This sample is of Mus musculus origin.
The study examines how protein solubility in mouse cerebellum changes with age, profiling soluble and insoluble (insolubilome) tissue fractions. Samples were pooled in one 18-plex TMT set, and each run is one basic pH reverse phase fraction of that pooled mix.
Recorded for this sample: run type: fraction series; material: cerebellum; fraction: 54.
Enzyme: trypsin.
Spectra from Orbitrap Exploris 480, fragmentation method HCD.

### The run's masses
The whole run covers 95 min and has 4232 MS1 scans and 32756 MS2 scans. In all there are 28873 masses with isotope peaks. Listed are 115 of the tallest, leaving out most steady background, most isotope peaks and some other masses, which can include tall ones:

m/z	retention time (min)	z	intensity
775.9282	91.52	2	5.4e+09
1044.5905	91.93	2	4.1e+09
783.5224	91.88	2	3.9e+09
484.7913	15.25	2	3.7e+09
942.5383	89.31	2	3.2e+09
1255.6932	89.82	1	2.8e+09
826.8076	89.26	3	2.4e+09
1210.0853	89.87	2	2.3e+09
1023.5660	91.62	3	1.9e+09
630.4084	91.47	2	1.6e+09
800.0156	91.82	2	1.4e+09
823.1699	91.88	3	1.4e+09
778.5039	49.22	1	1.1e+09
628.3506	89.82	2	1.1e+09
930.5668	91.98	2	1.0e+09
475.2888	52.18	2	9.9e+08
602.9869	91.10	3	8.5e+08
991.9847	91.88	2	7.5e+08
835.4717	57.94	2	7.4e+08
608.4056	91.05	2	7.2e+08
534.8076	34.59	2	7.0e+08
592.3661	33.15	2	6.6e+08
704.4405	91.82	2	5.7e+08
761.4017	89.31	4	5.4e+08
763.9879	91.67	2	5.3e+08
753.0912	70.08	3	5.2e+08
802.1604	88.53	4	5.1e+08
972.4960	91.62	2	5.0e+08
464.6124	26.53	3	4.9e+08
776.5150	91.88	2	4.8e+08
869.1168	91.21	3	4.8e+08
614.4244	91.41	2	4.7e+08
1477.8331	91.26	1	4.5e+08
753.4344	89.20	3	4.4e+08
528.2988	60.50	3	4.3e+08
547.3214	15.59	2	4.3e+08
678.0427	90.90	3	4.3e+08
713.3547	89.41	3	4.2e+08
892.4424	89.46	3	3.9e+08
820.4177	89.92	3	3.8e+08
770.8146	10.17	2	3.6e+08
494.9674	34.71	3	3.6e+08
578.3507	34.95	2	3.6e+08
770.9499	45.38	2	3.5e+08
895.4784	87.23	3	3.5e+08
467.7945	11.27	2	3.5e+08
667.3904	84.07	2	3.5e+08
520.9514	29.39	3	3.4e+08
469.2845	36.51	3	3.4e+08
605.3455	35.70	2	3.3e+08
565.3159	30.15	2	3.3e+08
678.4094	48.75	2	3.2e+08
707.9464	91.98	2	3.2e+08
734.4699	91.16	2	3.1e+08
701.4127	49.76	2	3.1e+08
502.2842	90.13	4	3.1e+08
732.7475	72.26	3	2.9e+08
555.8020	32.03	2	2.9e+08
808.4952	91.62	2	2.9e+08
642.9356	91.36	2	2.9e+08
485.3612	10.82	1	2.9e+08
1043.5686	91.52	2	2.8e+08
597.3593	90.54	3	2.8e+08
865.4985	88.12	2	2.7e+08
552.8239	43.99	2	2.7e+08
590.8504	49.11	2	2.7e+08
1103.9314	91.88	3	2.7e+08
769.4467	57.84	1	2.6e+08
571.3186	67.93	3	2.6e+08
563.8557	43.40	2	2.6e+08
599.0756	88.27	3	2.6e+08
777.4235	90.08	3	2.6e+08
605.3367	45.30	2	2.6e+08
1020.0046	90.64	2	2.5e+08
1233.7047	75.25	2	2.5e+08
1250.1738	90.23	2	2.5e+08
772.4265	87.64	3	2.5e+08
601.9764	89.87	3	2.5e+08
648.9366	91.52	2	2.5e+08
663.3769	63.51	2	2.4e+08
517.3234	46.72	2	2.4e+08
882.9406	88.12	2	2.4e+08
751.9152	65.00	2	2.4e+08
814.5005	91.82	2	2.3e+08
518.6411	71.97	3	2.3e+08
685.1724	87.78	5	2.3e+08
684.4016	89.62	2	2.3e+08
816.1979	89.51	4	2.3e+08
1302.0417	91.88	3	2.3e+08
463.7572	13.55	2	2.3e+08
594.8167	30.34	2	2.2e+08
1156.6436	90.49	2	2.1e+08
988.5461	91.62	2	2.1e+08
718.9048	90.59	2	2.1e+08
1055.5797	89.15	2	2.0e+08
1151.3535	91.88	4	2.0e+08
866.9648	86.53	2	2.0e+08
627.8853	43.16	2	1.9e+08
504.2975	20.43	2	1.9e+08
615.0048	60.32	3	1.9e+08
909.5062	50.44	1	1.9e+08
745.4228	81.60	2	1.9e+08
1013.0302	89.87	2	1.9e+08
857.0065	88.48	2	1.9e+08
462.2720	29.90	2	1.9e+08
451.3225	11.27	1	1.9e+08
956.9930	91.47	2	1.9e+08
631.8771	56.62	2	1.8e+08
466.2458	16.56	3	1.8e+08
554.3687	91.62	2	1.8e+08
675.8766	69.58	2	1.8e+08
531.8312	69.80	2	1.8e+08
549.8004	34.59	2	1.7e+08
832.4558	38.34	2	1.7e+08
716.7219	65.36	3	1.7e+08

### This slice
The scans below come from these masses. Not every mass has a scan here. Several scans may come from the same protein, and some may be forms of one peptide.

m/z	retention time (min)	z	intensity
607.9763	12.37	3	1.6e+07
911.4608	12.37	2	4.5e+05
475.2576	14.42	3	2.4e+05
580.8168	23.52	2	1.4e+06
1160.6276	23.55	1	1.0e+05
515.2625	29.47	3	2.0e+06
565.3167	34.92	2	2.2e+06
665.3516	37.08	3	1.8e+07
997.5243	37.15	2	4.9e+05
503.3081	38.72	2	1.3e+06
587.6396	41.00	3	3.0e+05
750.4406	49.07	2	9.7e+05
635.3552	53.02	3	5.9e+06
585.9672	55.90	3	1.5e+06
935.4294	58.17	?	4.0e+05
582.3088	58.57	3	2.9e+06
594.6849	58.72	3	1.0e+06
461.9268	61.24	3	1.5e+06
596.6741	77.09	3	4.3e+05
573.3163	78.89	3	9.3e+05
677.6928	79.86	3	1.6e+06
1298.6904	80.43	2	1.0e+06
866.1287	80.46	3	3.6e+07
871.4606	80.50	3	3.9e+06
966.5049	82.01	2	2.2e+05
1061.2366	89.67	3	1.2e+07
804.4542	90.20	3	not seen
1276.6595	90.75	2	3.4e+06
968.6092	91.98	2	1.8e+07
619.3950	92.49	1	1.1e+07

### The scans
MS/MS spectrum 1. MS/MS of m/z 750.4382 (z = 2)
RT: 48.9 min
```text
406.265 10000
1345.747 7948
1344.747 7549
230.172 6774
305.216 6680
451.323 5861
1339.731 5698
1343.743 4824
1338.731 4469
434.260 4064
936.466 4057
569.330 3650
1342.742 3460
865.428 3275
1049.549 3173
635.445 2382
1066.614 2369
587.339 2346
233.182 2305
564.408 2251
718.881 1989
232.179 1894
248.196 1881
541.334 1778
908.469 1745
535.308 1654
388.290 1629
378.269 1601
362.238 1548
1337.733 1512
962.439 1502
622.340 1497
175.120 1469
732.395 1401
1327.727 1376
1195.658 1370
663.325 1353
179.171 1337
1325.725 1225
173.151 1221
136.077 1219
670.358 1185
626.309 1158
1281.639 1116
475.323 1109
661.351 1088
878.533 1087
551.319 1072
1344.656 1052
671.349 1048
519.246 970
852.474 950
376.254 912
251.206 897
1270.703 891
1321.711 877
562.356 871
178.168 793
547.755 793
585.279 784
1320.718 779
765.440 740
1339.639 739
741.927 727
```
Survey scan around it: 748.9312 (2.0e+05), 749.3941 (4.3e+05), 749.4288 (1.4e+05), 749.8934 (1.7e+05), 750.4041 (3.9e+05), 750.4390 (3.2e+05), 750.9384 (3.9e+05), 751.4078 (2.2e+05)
Top candidate: (tmtpro)-ETSENALK(tmtpro)
ID confidence: firm, 99%
Could also be: -
Assignments:
406.265	a1
305.216	tag ion
451.323	y1
434.260	b1
936.466	b6
865.428	b5
1049.549	b7
635.445	y3
1066.614	y7
564.408	y2
908.469	a6
535.308	b2
622.340	b3
878.533	y5
741.927	parent-NH3++

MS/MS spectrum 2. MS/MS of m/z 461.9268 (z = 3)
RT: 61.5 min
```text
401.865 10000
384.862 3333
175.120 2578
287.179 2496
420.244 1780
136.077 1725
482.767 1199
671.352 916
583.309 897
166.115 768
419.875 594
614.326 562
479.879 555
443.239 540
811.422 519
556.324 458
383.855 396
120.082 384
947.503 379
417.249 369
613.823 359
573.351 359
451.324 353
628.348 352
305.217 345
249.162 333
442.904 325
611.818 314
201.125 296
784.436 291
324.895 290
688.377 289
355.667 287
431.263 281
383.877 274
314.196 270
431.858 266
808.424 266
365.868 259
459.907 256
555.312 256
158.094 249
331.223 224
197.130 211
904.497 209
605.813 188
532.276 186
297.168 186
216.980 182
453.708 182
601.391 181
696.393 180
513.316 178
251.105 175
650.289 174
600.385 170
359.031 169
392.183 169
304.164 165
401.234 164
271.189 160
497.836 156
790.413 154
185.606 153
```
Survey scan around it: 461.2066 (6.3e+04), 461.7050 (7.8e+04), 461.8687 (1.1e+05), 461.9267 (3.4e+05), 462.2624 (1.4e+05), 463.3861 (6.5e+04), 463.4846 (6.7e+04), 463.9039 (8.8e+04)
Top candidate: (tmtpro)-DYLDLERR
ID confidence: firm, 99%
Could also be: -
Assignments:
175.120	y1
287.179	y4++
420.244	b1
136.077	immonium Y
482.767	y7++
671.352	y5-NH3
583.309	b2
166.115	y2++
443.239	y3-NH3
811.422	b4
556.324	y4-NH3
947.503	y7-NH3
573.351	y4
305.217	tag ion
784.436	y6-NH3
688.377	y5
314.196	y2-NH3
555.312	a2
158.094	y1-NH3
331.223	y2
696.393	b3
392.183	internal-YLD
401.234	y6++

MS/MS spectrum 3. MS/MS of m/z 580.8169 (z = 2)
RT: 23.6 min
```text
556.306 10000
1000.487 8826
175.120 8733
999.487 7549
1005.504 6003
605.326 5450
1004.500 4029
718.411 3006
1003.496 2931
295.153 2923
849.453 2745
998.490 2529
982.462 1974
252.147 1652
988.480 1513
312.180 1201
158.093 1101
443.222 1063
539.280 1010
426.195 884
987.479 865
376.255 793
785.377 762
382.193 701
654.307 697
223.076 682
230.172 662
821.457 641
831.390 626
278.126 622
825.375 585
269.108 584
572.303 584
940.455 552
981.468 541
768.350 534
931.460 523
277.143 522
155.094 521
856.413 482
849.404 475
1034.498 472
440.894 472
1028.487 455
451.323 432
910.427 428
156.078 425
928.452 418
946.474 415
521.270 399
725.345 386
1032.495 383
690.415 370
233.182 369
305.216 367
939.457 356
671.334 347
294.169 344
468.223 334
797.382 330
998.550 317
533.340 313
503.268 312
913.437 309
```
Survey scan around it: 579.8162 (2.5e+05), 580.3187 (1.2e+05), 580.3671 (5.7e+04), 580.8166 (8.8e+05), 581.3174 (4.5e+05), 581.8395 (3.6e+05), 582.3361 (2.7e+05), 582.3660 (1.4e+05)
Top candidate: (tmtpro)-AGGDLMHR
ID confidence: firm, 99%
Could also be: -
Assignments:
556.306	y4
175.120	y1
605.326	b4
718.411	b5
295.153	y2-NH3
849.453	b6
312.180	y2
158.093	y1-NH3
443.222	y3
539.280	y4-NH3
426.195	y3-NH3
376.255	b1
785.377	y7
382.193	internal-LMH
654.307	y5-NH3
821.457	a6
269.108	internal-MH
572.303	parent-NH3++
768.350	y7-NH3
690.415	a5
305.216	tag ion
671.334	y5
294.169	y2-H2O

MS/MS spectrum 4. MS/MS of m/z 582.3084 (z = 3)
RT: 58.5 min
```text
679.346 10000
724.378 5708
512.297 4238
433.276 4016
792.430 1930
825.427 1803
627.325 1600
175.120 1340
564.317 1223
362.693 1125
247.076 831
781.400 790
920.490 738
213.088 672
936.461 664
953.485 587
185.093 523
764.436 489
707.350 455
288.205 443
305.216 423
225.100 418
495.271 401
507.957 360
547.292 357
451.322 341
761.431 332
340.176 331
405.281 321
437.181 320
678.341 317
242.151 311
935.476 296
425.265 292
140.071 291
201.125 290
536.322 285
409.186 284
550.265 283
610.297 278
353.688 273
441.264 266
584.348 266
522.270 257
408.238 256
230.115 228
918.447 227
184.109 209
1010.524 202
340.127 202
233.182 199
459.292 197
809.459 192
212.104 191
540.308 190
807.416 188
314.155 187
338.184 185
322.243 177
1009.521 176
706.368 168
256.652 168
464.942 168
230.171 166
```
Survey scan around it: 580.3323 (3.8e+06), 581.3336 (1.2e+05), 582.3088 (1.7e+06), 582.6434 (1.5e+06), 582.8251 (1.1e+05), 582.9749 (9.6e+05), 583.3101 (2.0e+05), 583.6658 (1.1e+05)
Top candidate: (tmtpro)-QMDLQTPDSHLR
ID confidence: firm, 99%
Could also be: -
Assignments:
679.346	b3
724.378	y6
512.297	y4
433.276	b1
792.430	b4
825.427	y7
627.325	y5
175.120	y1
564.317	b2
362.693	y6++
247.076	internal-MD
920.490	b5
213.088	internal-PD
936.461	y8-NH3
953.485	y8
185.093	internal-PD-CO
764.436	a4
707.350	y6-NH3
288.205	y2
305.216	tag ion
225.100	internal-SH
495.271	y4-NH3
547.292	b2-NH3
405.281	a1
437.181	internal-PDSH
242.151	internal-LQ
935.476	y8-H2O
425.265	y3
536.322	a2
550.265	internal-PDSHL
610.297	y5-NH3
353.688	y6-H2O++
408.238	y3-NH3
230.115	internal-QT
340.127	internal-DSH
212.104	internal-QT-H2O
807.416	y7-H2O
338.184	internal-SHL
706.368	y6-H2O
256.652	y4++

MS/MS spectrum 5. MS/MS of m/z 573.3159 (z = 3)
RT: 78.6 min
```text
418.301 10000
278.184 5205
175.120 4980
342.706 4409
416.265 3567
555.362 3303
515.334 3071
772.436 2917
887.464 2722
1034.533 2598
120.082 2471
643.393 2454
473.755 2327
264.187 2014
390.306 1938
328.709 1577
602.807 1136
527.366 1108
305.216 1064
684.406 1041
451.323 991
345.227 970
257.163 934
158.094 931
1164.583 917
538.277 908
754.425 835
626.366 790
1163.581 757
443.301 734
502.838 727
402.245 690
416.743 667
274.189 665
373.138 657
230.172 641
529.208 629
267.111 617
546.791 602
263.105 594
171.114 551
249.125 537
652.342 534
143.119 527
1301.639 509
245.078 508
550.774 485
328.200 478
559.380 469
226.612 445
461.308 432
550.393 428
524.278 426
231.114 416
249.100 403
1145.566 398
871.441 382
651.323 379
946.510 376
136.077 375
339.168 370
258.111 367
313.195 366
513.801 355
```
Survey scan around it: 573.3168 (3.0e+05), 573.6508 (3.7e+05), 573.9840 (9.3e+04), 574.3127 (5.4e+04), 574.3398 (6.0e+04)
Top candidate: (tmtpro)-LHEFDEQVAAVR
ID confidence: firm, 99%
Could also be: -
Assignments:
418.301	b1
278.184	b2++
175.120	y1
342.706	b3++
416.265	y4
555.362	b2
515.334	y5
772.436	y7
887.464	y8
1034.533	y9
120.082	immonium F
643.393	y6
473.755	b5++
390.306	a1
527.366	a2
305.216	tag ion
684.406	b3
345.227	y3
257.163	y2-NH3
158.094	y1-NH3
1164.583	y10 isotope
538.277	b6++
754.425	y7-H2O
626.366	y6-NH3
1163.581	y10
274.189	y2
373.138	internal-DEQ
529.208	internal-HEFD
267.111	internal-HE
263.105	internal-FD
171.114	internal-VA
143.119	internal-VA-CO
245.078	internal-DE
328.200	y3-NH3
249.100	internal-HE-H2O
1145.566	y10-H2O
946.510	b5
258.111	internal-EQ

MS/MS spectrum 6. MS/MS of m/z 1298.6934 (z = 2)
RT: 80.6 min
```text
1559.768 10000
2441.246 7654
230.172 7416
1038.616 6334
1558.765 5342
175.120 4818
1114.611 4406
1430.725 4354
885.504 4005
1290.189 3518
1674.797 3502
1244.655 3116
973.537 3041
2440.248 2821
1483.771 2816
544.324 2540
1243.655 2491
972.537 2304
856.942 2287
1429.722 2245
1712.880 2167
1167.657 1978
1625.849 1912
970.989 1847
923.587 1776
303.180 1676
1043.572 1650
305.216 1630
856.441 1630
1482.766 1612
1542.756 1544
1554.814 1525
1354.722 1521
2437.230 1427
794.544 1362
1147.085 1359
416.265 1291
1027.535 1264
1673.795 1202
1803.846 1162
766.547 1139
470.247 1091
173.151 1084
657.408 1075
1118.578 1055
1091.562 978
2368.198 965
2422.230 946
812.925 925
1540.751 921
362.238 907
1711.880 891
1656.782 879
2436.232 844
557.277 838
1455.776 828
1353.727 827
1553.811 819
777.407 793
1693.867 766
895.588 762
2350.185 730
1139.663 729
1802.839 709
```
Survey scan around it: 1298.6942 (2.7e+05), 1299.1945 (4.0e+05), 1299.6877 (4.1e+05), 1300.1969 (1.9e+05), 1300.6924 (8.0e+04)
Top candidate: (tmtpro)-GK(tmtpro)EDEGEEAASPMLQIQR
ID confidence: firm, 99%
Could also be: -
Assignments:
1559.768	y14 isotope
1038.616	b4
1558.765	y14
175.120	y1
1114.611	y10
885.504	y7
1244.655	y11 isotope
1483.771	b8 isotope
544.324	y4
1243.655	y11
972.537	y8
856.942	b11++ isotope
1429.722	y13
1167.657	b5
923.587	b3
303.180	y2
1043.572	y9
305.216	tag ion
856.441	b11++
1482.766	b8
1554.814	b9 isotope
794.544	b2
416.265	y3
1673.795	y15
1803.846	y16 isotope
766.547	a2
470.247	internal-PMLQ
657.408	y5
812.925	b10++
1540.751	y14-H2O
362.238	b1
1711.880	b11
1353.727	b7
1553.811	b9
777.407	b9++
1693.867	b11-H2O
895.588	a3
1139.663	a5
1802.839	y16

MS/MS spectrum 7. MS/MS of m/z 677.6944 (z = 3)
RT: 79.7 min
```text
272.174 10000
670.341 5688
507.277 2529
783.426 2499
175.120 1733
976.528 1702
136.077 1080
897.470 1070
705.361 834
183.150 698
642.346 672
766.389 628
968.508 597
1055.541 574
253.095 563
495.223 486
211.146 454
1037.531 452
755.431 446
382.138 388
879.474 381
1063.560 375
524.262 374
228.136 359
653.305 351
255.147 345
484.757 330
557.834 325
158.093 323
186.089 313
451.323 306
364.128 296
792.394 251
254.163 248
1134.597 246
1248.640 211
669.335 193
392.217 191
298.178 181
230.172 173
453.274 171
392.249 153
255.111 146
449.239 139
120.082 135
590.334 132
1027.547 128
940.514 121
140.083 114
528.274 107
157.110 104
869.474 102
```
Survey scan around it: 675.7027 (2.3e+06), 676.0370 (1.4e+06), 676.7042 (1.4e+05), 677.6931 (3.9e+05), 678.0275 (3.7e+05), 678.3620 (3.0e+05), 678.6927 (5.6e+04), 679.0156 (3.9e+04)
Top candidate: (tmtpro)-SDYINASPIIEHDPR
ID confidence: firm, 99%
Could also be: -
Assignments:
272.174	y2
670.341	b3
507.277	b2
783.426	b4
175.120	y1
976.528	y8
136.077	immonium Y
897.470	b5
705.361	internal-PIIEHD
183.150	internal-PI-CO
642.346	a3
766.389	y6
968.508	b6
1055.541	b7
253.095	internal-HD
495.223	internal-IEHD
211.146	internal-PI
1037.531	b7-H2O
755.431	a4
382.138	internal-EHD
879.474	y7
1063.560	y9
524.262	y4
228.136	internal-IN
653.305	y5
255.147	y2-NH3
158.093	y1-NH3
186.089	internal-NA
364.128	internal-EHD-H2O
254.163	y2-H2O
1134.597	y10
1248.640	y11
298.178	internal-SPI
453.274	internal-PIIE
392.249	b1
590.334	internal-PIIEH
1027.547	a7
940.514	a6
157.110	y1-H2O
869.474	a5

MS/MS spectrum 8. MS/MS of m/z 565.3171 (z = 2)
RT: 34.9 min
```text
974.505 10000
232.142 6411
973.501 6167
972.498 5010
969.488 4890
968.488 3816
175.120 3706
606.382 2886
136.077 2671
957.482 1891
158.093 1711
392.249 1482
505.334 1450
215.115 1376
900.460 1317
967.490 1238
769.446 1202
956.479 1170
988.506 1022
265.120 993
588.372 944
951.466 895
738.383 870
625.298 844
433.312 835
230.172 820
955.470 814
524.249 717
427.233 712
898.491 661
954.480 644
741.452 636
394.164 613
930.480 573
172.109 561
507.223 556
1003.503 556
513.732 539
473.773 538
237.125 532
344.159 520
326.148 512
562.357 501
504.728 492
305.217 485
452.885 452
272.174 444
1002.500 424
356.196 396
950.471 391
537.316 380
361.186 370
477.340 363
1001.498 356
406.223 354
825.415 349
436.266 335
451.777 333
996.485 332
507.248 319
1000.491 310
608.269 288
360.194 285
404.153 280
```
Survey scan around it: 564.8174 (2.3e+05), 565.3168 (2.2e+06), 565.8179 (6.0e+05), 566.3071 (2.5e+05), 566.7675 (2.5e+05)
Top candidate: (tmtpro)-SITYEGR
ID confidence: firm, 99%
Could also be: -
Assignments:
232.142	y2
175.120	y1
606.382	b3
136.077	immonium Y
158.093	y1-NH3
392.249	b1
505.334	b2
215.115	y2-NH3
769.446	b4
588.372	b3-H2O
738.383	y6
625.298	y5
524.249	y4
898.491	b5
741.452	a4
394.164	internal-TYE
507.223	y4-NH3
344.159	y3-NH3
305.217	tag ion
361.186	y3
477.340	a2
507.248	internal-ITYE
608.269	y5-NH3

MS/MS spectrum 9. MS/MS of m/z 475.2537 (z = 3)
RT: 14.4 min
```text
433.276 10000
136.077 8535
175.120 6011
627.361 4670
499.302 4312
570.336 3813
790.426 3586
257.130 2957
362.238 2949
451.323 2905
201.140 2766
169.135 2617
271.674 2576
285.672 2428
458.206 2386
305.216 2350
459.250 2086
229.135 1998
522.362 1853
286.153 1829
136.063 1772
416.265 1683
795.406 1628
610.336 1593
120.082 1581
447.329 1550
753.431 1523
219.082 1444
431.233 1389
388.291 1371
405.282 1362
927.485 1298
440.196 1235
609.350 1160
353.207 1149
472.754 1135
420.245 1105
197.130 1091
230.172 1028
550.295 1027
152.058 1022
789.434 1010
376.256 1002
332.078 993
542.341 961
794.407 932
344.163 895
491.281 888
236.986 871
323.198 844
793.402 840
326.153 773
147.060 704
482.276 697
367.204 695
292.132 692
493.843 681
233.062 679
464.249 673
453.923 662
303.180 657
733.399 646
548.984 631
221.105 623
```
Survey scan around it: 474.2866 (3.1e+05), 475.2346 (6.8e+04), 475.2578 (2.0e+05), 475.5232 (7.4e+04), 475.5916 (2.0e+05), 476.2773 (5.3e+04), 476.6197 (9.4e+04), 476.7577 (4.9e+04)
Top candidate: (tmtpro)-QHYQM(ox)IQR
ID confidence: good, 90%
Could also be: -
Assignments:
433.276	b1
136.077	immonium Y
175.120	y1
627.361	y5-CH4SO
499.302	y4-CH4SO
570.336	b2
790.426	y6-CH4SO
285.672	b2++
305.216	tag ion
286.153	y2-NH3
416.265	y3
431.233	b4++
405.282	a1
927.485	y7-CH4SO
542.341	a2
367.204	b3++
453.923	parent-CH4SO+++
303.180	y2
733.399	b3

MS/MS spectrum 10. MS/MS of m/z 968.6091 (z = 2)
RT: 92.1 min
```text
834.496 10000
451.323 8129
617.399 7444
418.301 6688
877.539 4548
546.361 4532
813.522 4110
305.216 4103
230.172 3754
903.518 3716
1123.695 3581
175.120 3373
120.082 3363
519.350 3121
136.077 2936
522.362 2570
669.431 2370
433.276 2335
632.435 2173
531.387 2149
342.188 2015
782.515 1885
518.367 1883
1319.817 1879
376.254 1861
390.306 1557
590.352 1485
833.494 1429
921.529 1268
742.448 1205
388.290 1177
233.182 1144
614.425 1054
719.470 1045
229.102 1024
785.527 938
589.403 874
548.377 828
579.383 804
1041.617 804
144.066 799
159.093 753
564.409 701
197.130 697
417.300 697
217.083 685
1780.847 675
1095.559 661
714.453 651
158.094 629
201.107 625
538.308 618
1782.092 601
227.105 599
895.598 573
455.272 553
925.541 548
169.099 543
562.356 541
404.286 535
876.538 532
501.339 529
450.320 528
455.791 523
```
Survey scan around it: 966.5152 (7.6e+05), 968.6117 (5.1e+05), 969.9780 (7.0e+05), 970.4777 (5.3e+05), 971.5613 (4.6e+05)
Top candidate: (tmtpro)-AGLAPVPMIIFAK(tmtpro)
ID confidence: firm, 99%
Could also be: -
Assignments:
451.323	y1
617.399	b4
546.361	b3
813.522	b6
305.216	tag ion
1123.695	y7
120.082	immonium F
522.362	y2
669.431	y3
433.276	b2
342.188	internal-PMI
782.515	y4
518.367	a3
1319.817	y9
376.254	b1
785.527	a6
589.403	a4
1041.617	b8
714.453	b5
538.308	internal-PVPMI
895.598	y5
455.272	internal-PMII
562.356	y7++

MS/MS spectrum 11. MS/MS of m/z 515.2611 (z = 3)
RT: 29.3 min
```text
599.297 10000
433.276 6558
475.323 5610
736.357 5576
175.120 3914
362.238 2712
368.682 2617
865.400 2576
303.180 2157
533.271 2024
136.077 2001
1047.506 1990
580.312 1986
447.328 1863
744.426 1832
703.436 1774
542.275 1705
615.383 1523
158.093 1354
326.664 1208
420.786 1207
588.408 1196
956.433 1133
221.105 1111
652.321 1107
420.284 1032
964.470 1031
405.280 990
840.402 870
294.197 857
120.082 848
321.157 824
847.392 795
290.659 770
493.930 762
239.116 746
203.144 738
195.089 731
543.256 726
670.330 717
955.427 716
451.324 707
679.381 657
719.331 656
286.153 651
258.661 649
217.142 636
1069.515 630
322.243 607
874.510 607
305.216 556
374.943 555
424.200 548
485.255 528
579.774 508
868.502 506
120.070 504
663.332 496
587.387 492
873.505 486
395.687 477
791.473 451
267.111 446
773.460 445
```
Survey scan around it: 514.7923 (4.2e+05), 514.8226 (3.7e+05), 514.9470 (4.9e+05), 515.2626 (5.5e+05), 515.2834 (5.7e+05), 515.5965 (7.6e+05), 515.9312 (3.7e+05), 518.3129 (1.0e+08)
Top candidate: (tmtpro)-QM(ox)VEHGGFYR
ID confidence: good, 90%
Could also be: -
Assignments:
599.297	y5
433.276	b1
736.357	y6
175.120	y1
368.682	y6++
865.400	y7
136.077	immonium Y
1047.506	y9-CH4SO
580.312	b2
744.426	b4-CH4SO
542.275	y4
615.383	b3-CH4SO
158.093	y1-NH3
964.470	y8
405.280	a1
120.082	immonium F
321.157	y2-NH3
847.392	y7-H2O
493.930	parent-CH4SO+++
239.116	internal-EH-CO
195.089	internal-HG
679.381	b3
719.331	y6-NH3
305.216	tag ion
424.200	y7-H2O++
485.255	y3
267.111	internal-EH

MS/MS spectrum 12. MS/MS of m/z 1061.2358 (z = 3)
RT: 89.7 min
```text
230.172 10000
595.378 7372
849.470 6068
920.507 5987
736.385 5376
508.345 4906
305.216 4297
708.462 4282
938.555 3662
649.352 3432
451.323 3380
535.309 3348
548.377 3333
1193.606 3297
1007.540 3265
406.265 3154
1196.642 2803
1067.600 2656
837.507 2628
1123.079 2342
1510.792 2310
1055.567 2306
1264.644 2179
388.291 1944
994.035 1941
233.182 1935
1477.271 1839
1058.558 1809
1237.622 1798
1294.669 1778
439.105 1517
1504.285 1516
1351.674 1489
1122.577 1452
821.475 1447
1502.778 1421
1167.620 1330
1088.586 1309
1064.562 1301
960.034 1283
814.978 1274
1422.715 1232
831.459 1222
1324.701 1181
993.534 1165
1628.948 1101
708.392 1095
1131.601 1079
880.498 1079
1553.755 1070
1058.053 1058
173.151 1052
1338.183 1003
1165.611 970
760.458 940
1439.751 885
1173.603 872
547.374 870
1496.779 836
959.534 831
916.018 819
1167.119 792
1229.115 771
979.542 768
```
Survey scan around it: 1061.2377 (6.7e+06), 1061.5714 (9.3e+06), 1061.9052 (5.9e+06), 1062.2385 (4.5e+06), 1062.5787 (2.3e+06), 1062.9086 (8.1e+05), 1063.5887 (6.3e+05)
Top candidate: (tmtpro)-TENSLASGEASAMK(tmtpro)EETELSGK(tmtpro)
ID confidence: firm, 99%
Could also be: -
Assignments:
595.378	y3
849.470	b5
920.507	b6
736.385	b4
508.345	y2
305.216	tag ion
708.462	y4
938.555	y6
649.352	b3
451.323	y1
535.309	b2
1193.606	b9
1007.540	b7
406.265	b1
1196.642	y8
1067.600	y7
837.507	y5
1123.079	y16-NH3++
1055.567	parent-NH3+++
1264.644	b10
994.035	b14++ isotope
1058.558	b15++ isotope
1237.622	b18++
1351.674	b11
1122.577	b16++
821.475	a5
1167.620	y17++ isotope
1064.562	b8
960.034	y12++ isotope
814.978	y9++
1422.715	b12
831.459	b5-H2O
993.534	b14++
1628.948	y9
708.392	a4
1131.601	y16++
880.498	y10++
1553.755	b13
1058.053	b15++
1165.611	a9
959.534	y12++
916.018	y11++
1167.119	y17++
1229.115	b18-NH3++
979.542	a7

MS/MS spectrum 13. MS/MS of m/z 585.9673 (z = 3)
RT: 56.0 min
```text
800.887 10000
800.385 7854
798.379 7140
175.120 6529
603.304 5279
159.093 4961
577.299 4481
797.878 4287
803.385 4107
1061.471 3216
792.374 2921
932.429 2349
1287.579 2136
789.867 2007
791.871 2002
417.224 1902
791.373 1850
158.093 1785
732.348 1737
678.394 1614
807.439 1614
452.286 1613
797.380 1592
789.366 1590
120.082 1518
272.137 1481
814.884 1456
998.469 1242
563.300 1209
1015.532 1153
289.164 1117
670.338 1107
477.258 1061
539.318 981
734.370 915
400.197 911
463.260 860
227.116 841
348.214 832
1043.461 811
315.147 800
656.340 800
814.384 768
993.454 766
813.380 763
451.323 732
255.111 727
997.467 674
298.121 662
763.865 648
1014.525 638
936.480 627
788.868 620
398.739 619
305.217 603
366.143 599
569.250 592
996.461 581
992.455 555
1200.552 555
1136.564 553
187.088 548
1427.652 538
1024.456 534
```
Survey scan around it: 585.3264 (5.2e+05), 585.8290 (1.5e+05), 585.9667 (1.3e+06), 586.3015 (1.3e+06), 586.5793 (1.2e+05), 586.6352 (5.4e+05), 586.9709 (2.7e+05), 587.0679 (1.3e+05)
Top candidate: (tmtpro)-FSREEAEWQNR
ID confidence: firm, 99%
Could also be: -
Assignments:
175.120	y1
603.304	y4
159.093	immonium W
577.299	b7++
803.385	y6
1061.471	y8
932.429	y7
1287.579	y10-NH3
417.224	y3
158.093	y1-NH3
732.348	y5
678.394	b3-NH3
807.439	b4-NH3
452.286	b1
120.082	immonium F
272.137	y2-NH3
289.164	y2
670.338	b8++
477.258	b5++
539.318	b2
734.370	b9++
400.197	y3-NH3
348.214	b3++
1043.461	y8-H2O
315.147	internal-WQ
936.480	b5-NH3
305.217	tag ion
1200.552	y9-NH3
1136.564	b7-NH3

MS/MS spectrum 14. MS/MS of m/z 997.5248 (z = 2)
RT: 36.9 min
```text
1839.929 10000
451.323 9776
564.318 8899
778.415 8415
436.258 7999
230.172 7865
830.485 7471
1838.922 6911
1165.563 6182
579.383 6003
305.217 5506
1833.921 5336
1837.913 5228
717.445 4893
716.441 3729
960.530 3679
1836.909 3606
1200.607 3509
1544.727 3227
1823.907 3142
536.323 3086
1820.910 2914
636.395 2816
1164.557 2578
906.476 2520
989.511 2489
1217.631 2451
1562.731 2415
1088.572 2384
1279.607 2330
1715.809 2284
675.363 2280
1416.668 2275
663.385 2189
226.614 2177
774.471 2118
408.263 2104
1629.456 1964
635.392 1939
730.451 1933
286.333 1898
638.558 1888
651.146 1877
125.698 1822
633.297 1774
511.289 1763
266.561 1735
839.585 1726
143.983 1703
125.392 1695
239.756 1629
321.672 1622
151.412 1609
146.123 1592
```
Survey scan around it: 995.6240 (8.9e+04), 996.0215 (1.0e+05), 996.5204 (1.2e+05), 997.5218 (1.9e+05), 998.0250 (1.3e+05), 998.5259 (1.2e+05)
Top candidate: (tmtpro)-MQVDQEEGGHQK(tmtpro)
ID confidence: firm, 99%
Could also be: -
Assignments:
451.323	y1
564.318	b2
778.415	b4
436.258	b1
830.485	y5
579.383	y2
305.217	tag ion
716.441	y3
536.323	a2
1164.557	b7
906.476	b5
1088.572	y7
663.385	b3
408.263	a1
635.392	a3

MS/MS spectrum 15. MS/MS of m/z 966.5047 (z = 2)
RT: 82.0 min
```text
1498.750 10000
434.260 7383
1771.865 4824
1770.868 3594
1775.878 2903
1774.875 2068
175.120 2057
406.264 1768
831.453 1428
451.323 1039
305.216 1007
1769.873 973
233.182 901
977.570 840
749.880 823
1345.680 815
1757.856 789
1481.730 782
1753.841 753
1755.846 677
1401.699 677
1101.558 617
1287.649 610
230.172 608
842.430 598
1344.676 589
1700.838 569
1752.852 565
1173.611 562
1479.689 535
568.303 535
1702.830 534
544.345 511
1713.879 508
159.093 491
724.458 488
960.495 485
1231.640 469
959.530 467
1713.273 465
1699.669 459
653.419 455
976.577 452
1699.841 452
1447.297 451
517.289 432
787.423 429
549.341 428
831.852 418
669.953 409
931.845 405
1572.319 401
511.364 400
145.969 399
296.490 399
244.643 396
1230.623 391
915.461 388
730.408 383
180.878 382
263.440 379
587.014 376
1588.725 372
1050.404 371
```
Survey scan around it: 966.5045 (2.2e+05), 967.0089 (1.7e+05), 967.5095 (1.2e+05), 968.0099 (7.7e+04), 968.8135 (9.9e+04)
Top candidate: (tmtpro)-EPGGGGGGVETGVGWGVR
ID confidence: firm, 99%
Could also be: -
Assignments:
1498.750	y17
434.260	b1
175.120	y1
406.264	a1
831.453	y8
305.216	tag ion
749.880	y17++
1345.680	y15 isotope
1481.730	y17-NH3
1401.699	y16
1101.558	b10
1287.649	y14
1344.676	y15
1173.611	y12
159.093	immonium W
960.495	y9
517.289	y4
1230.623	y13
730.408	y7

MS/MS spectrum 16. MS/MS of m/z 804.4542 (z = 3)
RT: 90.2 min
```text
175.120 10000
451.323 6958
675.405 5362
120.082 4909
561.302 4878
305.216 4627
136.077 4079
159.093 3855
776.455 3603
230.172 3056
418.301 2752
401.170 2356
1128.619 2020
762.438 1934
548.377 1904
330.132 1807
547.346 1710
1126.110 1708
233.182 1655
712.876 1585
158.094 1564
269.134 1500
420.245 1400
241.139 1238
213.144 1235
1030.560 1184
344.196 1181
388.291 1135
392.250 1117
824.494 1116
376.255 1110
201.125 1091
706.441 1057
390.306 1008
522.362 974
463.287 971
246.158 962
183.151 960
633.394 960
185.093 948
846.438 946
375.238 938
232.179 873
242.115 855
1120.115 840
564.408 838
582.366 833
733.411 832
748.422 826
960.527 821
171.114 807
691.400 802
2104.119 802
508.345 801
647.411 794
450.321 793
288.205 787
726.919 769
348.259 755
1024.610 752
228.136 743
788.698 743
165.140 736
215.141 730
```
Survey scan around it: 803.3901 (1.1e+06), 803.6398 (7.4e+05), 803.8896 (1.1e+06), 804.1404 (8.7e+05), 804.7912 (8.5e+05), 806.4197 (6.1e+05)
Top candidate: (tmtpro)-ALEDSEK(tmtpro)ALGLDGESIR
ID confidence: firm, 99%
Could also be: -
Assignments:
175.120	y1
561.302	y5
305.216	tag ion
158.094	y1-NH3
1030.560	y10
376.255	b1
633.394	internal-EK(tmtpro)A
846.438	y8
375.238	y3
733.411	b4
691.400	b7++
288.205	y2
726.919	b8++
348.259	a1

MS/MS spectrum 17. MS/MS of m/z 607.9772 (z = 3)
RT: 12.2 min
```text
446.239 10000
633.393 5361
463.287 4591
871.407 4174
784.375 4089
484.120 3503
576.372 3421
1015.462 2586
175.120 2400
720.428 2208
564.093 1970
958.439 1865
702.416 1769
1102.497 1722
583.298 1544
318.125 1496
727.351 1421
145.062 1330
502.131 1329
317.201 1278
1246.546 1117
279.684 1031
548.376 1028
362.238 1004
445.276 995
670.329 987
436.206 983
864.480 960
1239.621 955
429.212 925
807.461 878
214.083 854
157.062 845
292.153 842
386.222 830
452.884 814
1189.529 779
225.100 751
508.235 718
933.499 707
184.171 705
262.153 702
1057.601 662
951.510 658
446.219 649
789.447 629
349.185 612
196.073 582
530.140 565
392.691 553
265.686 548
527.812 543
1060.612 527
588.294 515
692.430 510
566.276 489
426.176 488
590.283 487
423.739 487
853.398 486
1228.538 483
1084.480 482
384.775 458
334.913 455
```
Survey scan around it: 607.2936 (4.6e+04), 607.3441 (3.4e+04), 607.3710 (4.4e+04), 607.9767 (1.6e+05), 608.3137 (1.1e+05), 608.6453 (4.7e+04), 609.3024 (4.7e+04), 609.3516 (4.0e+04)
Top candidate: (tmtpro)-GTLGSSGSSGGSHPSSR
ID confidence: firm, 99%
Could also be: -
Assignments:
446.239	y4
633.393	b4
463.287	b2
871.407	y9
784.375	y8
576.372	b3
1015.462	y11
175.120	y1
720.428	b5
958.439	y10
702.416	b5-H2O
1102.497	y12
583.298	y5
727.351	y7
145.062	internal-GS
1246.546	y14
548.376	a3
362.238	b1
445.276	b2-H2O
670.329	y6
436.206	y9++
864.480	b7
1239.621	b12
429.212	y4-NH3
807.461	b6
292.153	y5++
1189.529	y13
225.100	internal-SH
508.235	y11++
933.499	b8-H2O
262.153	y2
951.510	b8
789.447	b6-H2O
349.185	y3
392.691	y8++
692.430	a5
566.276	y5-NH3
853.398	y9-H2O
1228.538	y14-H2O
1084.480	y12-H2O

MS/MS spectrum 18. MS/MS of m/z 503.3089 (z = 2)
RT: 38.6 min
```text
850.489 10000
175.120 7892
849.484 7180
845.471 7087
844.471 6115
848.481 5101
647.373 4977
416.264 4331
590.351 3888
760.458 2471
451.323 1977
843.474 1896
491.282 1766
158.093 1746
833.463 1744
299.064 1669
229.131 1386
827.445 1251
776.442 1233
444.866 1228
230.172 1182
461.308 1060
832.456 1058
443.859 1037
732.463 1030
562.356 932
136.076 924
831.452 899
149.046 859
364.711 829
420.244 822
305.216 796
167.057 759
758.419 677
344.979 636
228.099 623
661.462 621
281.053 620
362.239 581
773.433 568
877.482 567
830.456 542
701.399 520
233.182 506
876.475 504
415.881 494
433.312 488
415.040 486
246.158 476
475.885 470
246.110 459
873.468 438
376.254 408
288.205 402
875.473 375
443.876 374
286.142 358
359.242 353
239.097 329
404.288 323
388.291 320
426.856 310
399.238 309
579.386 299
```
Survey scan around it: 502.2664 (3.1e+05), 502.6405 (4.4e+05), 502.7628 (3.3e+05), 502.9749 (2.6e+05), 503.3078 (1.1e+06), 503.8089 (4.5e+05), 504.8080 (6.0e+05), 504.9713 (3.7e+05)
Top candidate: (tmtpro)-GVEGLAR
ID confidence: firm, 99%
Could also be: -
Assignments:
175.120	y1
647.373	b4
416.264	y4
590.351	b3
760.458	b5
158.093	y1-NH3
229.131	y2-NH3
461.308	b2
732.463	a5
562.356	a3
305.216	tag ion
362.239	b1
433.312	a2
246.158	y2
286.142	internal-VEG
359.242	y3
399.238	y4-NH3

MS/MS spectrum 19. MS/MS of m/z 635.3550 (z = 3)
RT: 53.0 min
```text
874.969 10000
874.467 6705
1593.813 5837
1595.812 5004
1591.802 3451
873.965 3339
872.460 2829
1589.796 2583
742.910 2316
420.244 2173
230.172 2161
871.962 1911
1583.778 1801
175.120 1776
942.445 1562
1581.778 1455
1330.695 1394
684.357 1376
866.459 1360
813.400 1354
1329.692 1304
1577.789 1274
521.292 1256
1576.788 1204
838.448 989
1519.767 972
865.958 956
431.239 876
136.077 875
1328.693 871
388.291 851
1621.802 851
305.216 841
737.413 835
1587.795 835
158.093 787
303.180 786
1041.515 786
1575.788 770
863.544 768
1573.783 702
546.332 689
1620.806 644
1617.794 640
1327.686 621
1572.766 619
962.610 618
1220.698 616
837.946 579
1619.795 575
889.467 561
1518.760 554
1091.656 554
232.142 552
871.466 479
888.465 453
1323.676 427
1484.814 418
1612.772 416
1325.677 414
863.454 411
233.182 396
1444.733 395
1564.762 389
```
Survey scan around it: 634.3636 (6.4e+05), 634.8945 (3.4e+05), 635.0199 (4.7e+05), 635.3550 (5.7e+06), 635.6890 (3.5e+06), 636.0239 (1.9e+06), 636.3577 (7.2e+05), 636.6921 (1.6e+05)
Top candidate: (tmtpro)-DTYEEVK(tmtpro)QAGR
ID confidence: firm, 99%
Could also be: -
Assignments:
742.910	y10++
420.244	b1
175.120	y1
942.445	b5
684.357	b3
813.400	b4
521.292	b2
431.239	y4
136.077	immonium Y
305.216	tag ion
737.413	b7++
158.093	y1-NH3
303.180	y3
1041.515	b6
863.544	y5
546.332	y7++
962.610	y6
1220.698	y8
1091.656	y7
232.142	y2
1484.814	y10

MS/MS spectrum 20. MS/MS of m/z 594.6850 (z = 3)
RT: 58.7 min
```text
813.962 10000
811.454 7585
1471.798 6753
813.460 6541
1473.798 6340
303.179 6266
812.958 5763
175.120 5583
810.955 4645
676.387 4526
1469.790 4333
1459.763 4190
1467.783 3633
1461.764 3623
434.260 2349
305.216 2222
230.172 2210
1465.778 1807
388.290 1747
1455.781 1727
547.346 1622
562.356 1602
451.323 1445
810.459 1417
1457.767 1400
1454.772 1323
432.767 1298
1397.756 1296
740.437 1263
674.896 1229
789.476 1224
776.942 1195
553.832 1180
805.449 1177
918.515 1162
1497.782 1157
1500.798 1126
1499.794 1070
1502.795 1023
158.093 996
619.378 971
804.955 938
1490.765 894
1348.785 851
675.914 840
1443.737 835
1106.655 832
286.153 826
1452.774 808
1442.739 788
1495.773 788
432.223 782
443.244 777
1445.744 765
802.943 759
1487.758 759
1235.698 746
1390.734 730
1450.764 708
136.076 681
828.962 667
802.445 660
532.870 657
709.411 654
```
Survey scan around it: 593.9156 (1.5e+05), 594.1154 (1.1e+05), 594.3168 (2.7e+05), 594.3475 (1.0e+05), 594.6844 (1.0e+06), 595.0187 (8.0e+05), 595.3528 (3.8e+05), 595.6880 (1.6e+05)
Top candidate: (tmtpro)-IEELEIWNK(tmtpro)
ID confidence: fair, 80%
Could also be: (tmtpro)-EIELEIWNK(tmtpro), speculative, 5%
Assignments for the first candidate:
676.387	b3
305.216	tag ion
547.346	b2
451.323	y1
432.767	y4++
789.476	b4
553.832	y6++
918.515	b5
1106.655	y6
1235.698	y7

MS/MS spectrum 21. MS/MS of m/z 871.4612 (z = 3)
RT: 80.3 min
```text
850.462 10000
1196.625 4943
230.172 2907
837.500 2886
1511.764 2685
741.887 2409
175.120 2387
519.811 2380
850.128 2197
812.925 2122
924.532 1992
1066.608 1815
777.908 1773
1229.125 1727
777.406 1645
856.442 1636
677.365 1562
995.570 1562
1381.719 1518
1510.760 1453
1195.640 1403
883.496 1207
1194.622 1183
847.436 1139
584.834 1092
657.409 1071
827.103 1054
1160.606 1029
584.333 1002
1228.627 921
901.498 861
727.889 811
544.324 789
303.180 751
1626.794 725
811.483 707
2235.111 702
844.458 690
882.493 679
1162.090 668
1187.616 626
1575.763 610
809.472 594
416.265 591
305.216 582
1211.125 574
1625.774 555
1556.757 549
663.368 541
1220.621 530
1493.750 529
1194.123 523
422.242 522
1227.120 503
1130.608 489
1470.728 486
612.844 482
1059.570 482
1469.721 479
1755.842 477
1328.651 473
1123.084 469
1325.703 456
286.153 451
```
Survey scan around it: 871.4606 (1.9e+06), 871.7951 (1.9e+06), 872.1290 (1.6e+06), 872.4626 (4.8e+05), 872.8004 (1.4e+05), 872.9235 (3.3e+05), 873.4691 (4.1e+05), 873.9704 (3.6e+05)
Relative to scan 6, this peptide measures about 15.99 Da heavier. Shared peaks include that scan's b9++, b10++, b11++, y1, y2, y3, y4 and y5. Shifted by that mass: scan 6's y7 to 901.498, y9 to 1059.570, y10 to 1130.608.
Top candidate: (tmtpro)-GK(tmtpro)EDEGEEAASPM(ox)LQIQR
ID confidence: firm, 99%
Could also be: -
Assignments:
837.500	y7-CH4SO
741.887	b8++
175.120	y1
519.811	b4++
850.128	parent-CH4SO+++
812.925	b10++
924.532	y8-CH4SO
1066.608	y10-CH4SO
777.908	b9++ isotope
777.406	b9++
856.442	b11++
677.365	b7++
995.570	y9-CH4SO
1381.719	y13-CH4SO
1510.760	y14-CH4SO
847.436	b11-H2O++
584.834	b5++ isotope
657.409	y5
584.333	b5++
901.498	y7
544.324	y4
303.180	y2
416.265	y3
305.216	tag ion
1211.125	b17-NH3++
1556.757	y14-H2O
1130.608	y10
612.844	b6++
1059.570	y9
286.153	y2-NH3

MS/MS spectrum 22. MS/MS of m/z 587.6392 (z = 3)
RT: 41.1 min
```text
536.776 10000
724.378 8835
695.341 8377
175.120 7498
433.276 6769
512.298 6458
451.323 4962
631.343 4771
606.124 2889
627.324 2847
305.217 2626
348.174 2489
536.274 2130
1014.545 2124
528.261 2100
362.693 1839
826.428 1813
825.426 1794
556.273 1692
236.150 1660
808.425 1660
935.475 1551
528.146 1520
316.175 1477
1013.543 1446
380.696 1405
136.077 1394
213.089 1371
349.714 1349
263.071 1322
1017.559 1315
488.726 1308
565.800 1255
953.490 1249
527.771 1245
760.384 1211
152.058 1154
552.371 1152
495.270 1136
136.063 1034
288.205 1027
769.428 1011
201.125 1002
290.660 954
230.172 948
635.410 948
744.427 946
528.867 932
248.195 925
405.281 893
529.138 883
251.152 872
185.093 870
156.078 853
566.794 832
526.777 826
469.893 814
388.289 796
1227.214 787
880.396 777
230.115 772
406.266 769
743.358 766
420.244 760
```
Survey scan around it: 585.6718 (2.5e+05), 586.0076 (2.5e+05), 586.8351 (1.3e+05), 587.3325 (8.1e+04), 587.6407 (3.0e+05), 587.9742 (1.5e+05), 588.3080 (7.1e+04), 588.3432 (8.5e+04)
Against scan 4, this peptide measures about 15.99 Da heavier. Shared peaks include that scan's y1, y2, y4, y5, y6, y6++, y7 and y8. Shifted by that mass: that scan's b3 to 695.341, b4 to 808.425.
Top candidate: (tmtpro)-QM(ox)DLQTPDSHLR
ID confidence: firm, 99%
Could also be: -
Assignments:
724.378	y6
695.341	b3
175.120	y1
433.276	b1
512.298	y4
631.343	b3-CH4SO
627.324	y5
305.217	tag ion
362.693	y6++
826.428	y7 isotope
825.426	y7
808.425	b4
935.475	y8-H2O
953.490	y8
495.270	y4-NH3
288.205	y2
744.427	b4-CH4SO
405.281	a1

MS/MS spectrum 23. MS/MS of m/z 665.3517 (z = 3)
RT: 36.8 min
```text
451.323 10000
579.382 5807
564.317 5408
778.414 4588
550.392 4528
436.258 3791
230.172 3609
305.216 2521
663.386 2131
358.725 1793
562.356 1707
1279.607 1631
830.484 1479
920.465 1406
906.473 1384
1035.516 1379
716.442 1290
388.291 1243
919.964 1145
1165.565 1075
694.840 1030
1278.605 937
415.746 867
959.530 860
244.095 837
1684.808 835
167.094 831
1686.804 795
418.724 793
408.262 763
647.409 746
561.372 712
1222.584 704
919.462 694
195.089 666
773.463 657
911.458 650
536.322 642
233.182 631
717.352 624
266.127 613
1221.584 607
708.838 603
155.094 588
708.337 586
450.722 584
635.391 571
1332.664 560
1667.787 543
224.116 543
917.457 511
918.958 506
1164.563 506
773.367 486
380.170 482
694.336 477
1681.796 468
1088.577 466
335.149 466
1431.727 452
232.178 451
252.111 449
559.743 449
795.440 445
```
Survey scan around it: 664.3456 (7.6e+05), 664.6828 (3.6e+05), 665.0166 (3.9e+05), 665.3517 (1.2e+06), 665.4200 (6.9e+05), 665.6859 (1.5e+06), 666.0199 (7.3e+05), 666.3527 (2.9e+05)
Same neutral mass as scan 14, at another charge and at about the same time. Recurring here: that scan's b4, b5, b7, y1, y2, y3, y5 and y7.
Top candidate: (tmtpro)-MQVDQEEGGHQK(tmtpro)
ID confidence: firm, 99%
Could also be: -
Assignments:
451.323	y1
579.382	y2
564.317	b2
778.414	b4
436.258	b1
305.216	tag ion
663.386	b3
358.725	y3++
562.356	y2-NH3
830.484	y5
906.473	b5
1035.516	b6
716.442	y3
1278.605	b9
415.746	y5++
959.530	y6
244.095	internal-DQ
167.094	internal-GH-CO
408.262	a1
561.372	y2-H2O
1222.584	b8 isotope
195.089	internal-GH
773.463	y4
536.322	a2
266.127	internal-HQ
1221.584	b8
708.838	b10++ isotope
708.337	b10++
635.391	a3
1164.563	b7
380.170	internal-GGHQ
1088.577	y7
252.111	internal-GGH

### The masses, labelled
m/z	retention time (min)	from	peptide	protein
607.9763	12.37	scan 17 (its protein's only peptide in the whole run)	(tmtpro)-GTLGSSGSSGGSHPSSR	Abi2 (rests on one peptide)
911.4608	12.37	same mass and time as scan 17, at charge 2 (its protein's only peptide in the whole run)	(tmtpro)-GTLGSSGSSGGSHPSSR	Abi2 (rests on one peptide)
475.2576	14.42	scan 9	(tmtpro)-QHYQM(ox)IQR	Dgkz
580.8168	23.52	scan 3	(tmtpro)-AGGDLMHR	Dgkz
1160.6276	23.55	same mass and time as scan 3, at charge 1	(tmtpro)-AGGDLMHR	Dgkz
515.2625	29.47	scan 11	(tmtpro)-QM(ox)VEHGGFYR	Dync1h1
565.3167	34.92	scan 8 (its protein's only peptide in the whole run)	(tmtpro)-SITYEGR	Elac2 (rests on one peptide)
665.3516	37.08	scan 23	(tmtpro)-MQVDQEEGGHQK(tmtpro)	Hspa4l
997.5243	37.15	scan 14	(tmtpro)-MQVDQEEGGHQK(tmtpro)	Hspa4l
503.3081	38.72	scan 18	(tmtpro)-GVEGLAR	Herc2
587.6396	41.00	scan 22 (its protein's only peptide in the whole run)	(tmtpro)-QM(ox)DLQTPDSHLR	Plekho1 (rests on one peptide)
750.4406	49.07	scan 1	(tmtpro)-ETSENALK(tmtpro)	Hspa4l
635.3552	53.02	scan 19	(tmtpro)-DTYEEVK(tmtpro)QAGR	Pcyt2
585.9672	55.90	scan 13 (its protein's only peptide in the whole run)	(tmtpro)-FSREEAEWQNR	Lrsam1 (rests on one peptide)
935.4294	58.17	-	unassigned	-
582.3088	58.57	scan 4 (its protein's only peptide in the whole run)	(tmtpro)-QMDLQTPDSHLR	Plekho1 (rests on one peptide)
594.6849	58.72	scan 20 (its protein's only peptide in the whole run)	(tmtpro)-IEELEIWNK(tmtpro) (uncertain)	Myrfl, if the peptide is right (rests on one peptide)
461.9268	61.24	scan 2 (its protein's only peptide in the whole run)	(tmtpro)-DYLDLERR	Hexim2 (rests on one peptide)
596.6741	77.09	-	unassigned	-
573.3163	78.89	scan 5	(tmtpro)-LHEFDEQVAAVR	Herc2
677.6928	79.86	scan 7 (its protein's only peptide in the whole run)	(tmtpro)-SDYINASPIIEHDPR	Ptprn (rests on one peptide)
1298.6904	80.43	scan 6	(tmtpro)-GK(tmtpro)EDEGEEAASPMLQIQR	Dync1h1
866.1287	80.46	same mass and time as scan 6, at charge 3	(tmtpro)-GK(tmtpro)EDEGEEAASPMLQIQR	Dync1h1
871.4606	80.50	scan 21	(tmtpro)-GK(tmtpro)EDEGEEAASPM(ox)LQIQR	Dync1h1
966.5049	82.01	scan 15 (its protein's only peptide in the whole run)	(tmtpro)-EPGGGGGGVETGVGWGVR	Dlg3 (rests on one peptide)
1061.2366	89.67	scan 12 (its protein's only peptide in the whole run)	(tmtpro)-TENSLASGEASAMK(tmtpro)EETELSGK(tmtpro)	Sart3 (rests on one peptide)
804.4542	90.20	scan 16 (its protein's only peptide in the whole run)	(tmtpro)-ALEDSEK(tmtpro)ALGLDGESIR	Zc3h7b (rests on one peptide)
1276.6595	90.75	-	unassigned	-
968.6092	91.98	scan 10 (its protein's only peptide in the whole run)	(tmtpro)-AGLAPVPMIIFAK(tmtpro)	Urod (rests on one peptide)
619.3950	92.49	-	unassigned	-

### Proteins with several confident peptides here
- Scans 1, 14 and 23: 2 peptides of Heat shock 70 kDa protein 4L (Hspa4l, P48722). These scans cover residues 127-134 and 528-539 of its 838 residues.
- Scans 3 and 9: 2 peptides of Diacylglycerol kinase (Dgkz, A2AHJ7). These scans cover residues 830-837 and 932-939 of its 946 residues.
- Scans 5 and 18: 2 peptides of E3 ubiquitin-protein ligase HERC2 (Herc2, Q4U2R1). These scans cover residues 189-195 and 4641-4652 of its 4836 residues.
- Scans 6, 11 and 21: 2 peptides of Cytoplasmic dynein 1 heavy chain 1 (Dync1h1, Q9JHU4). These scans cover residues 2398-2415 and 2683-2692 of its 4644 residues.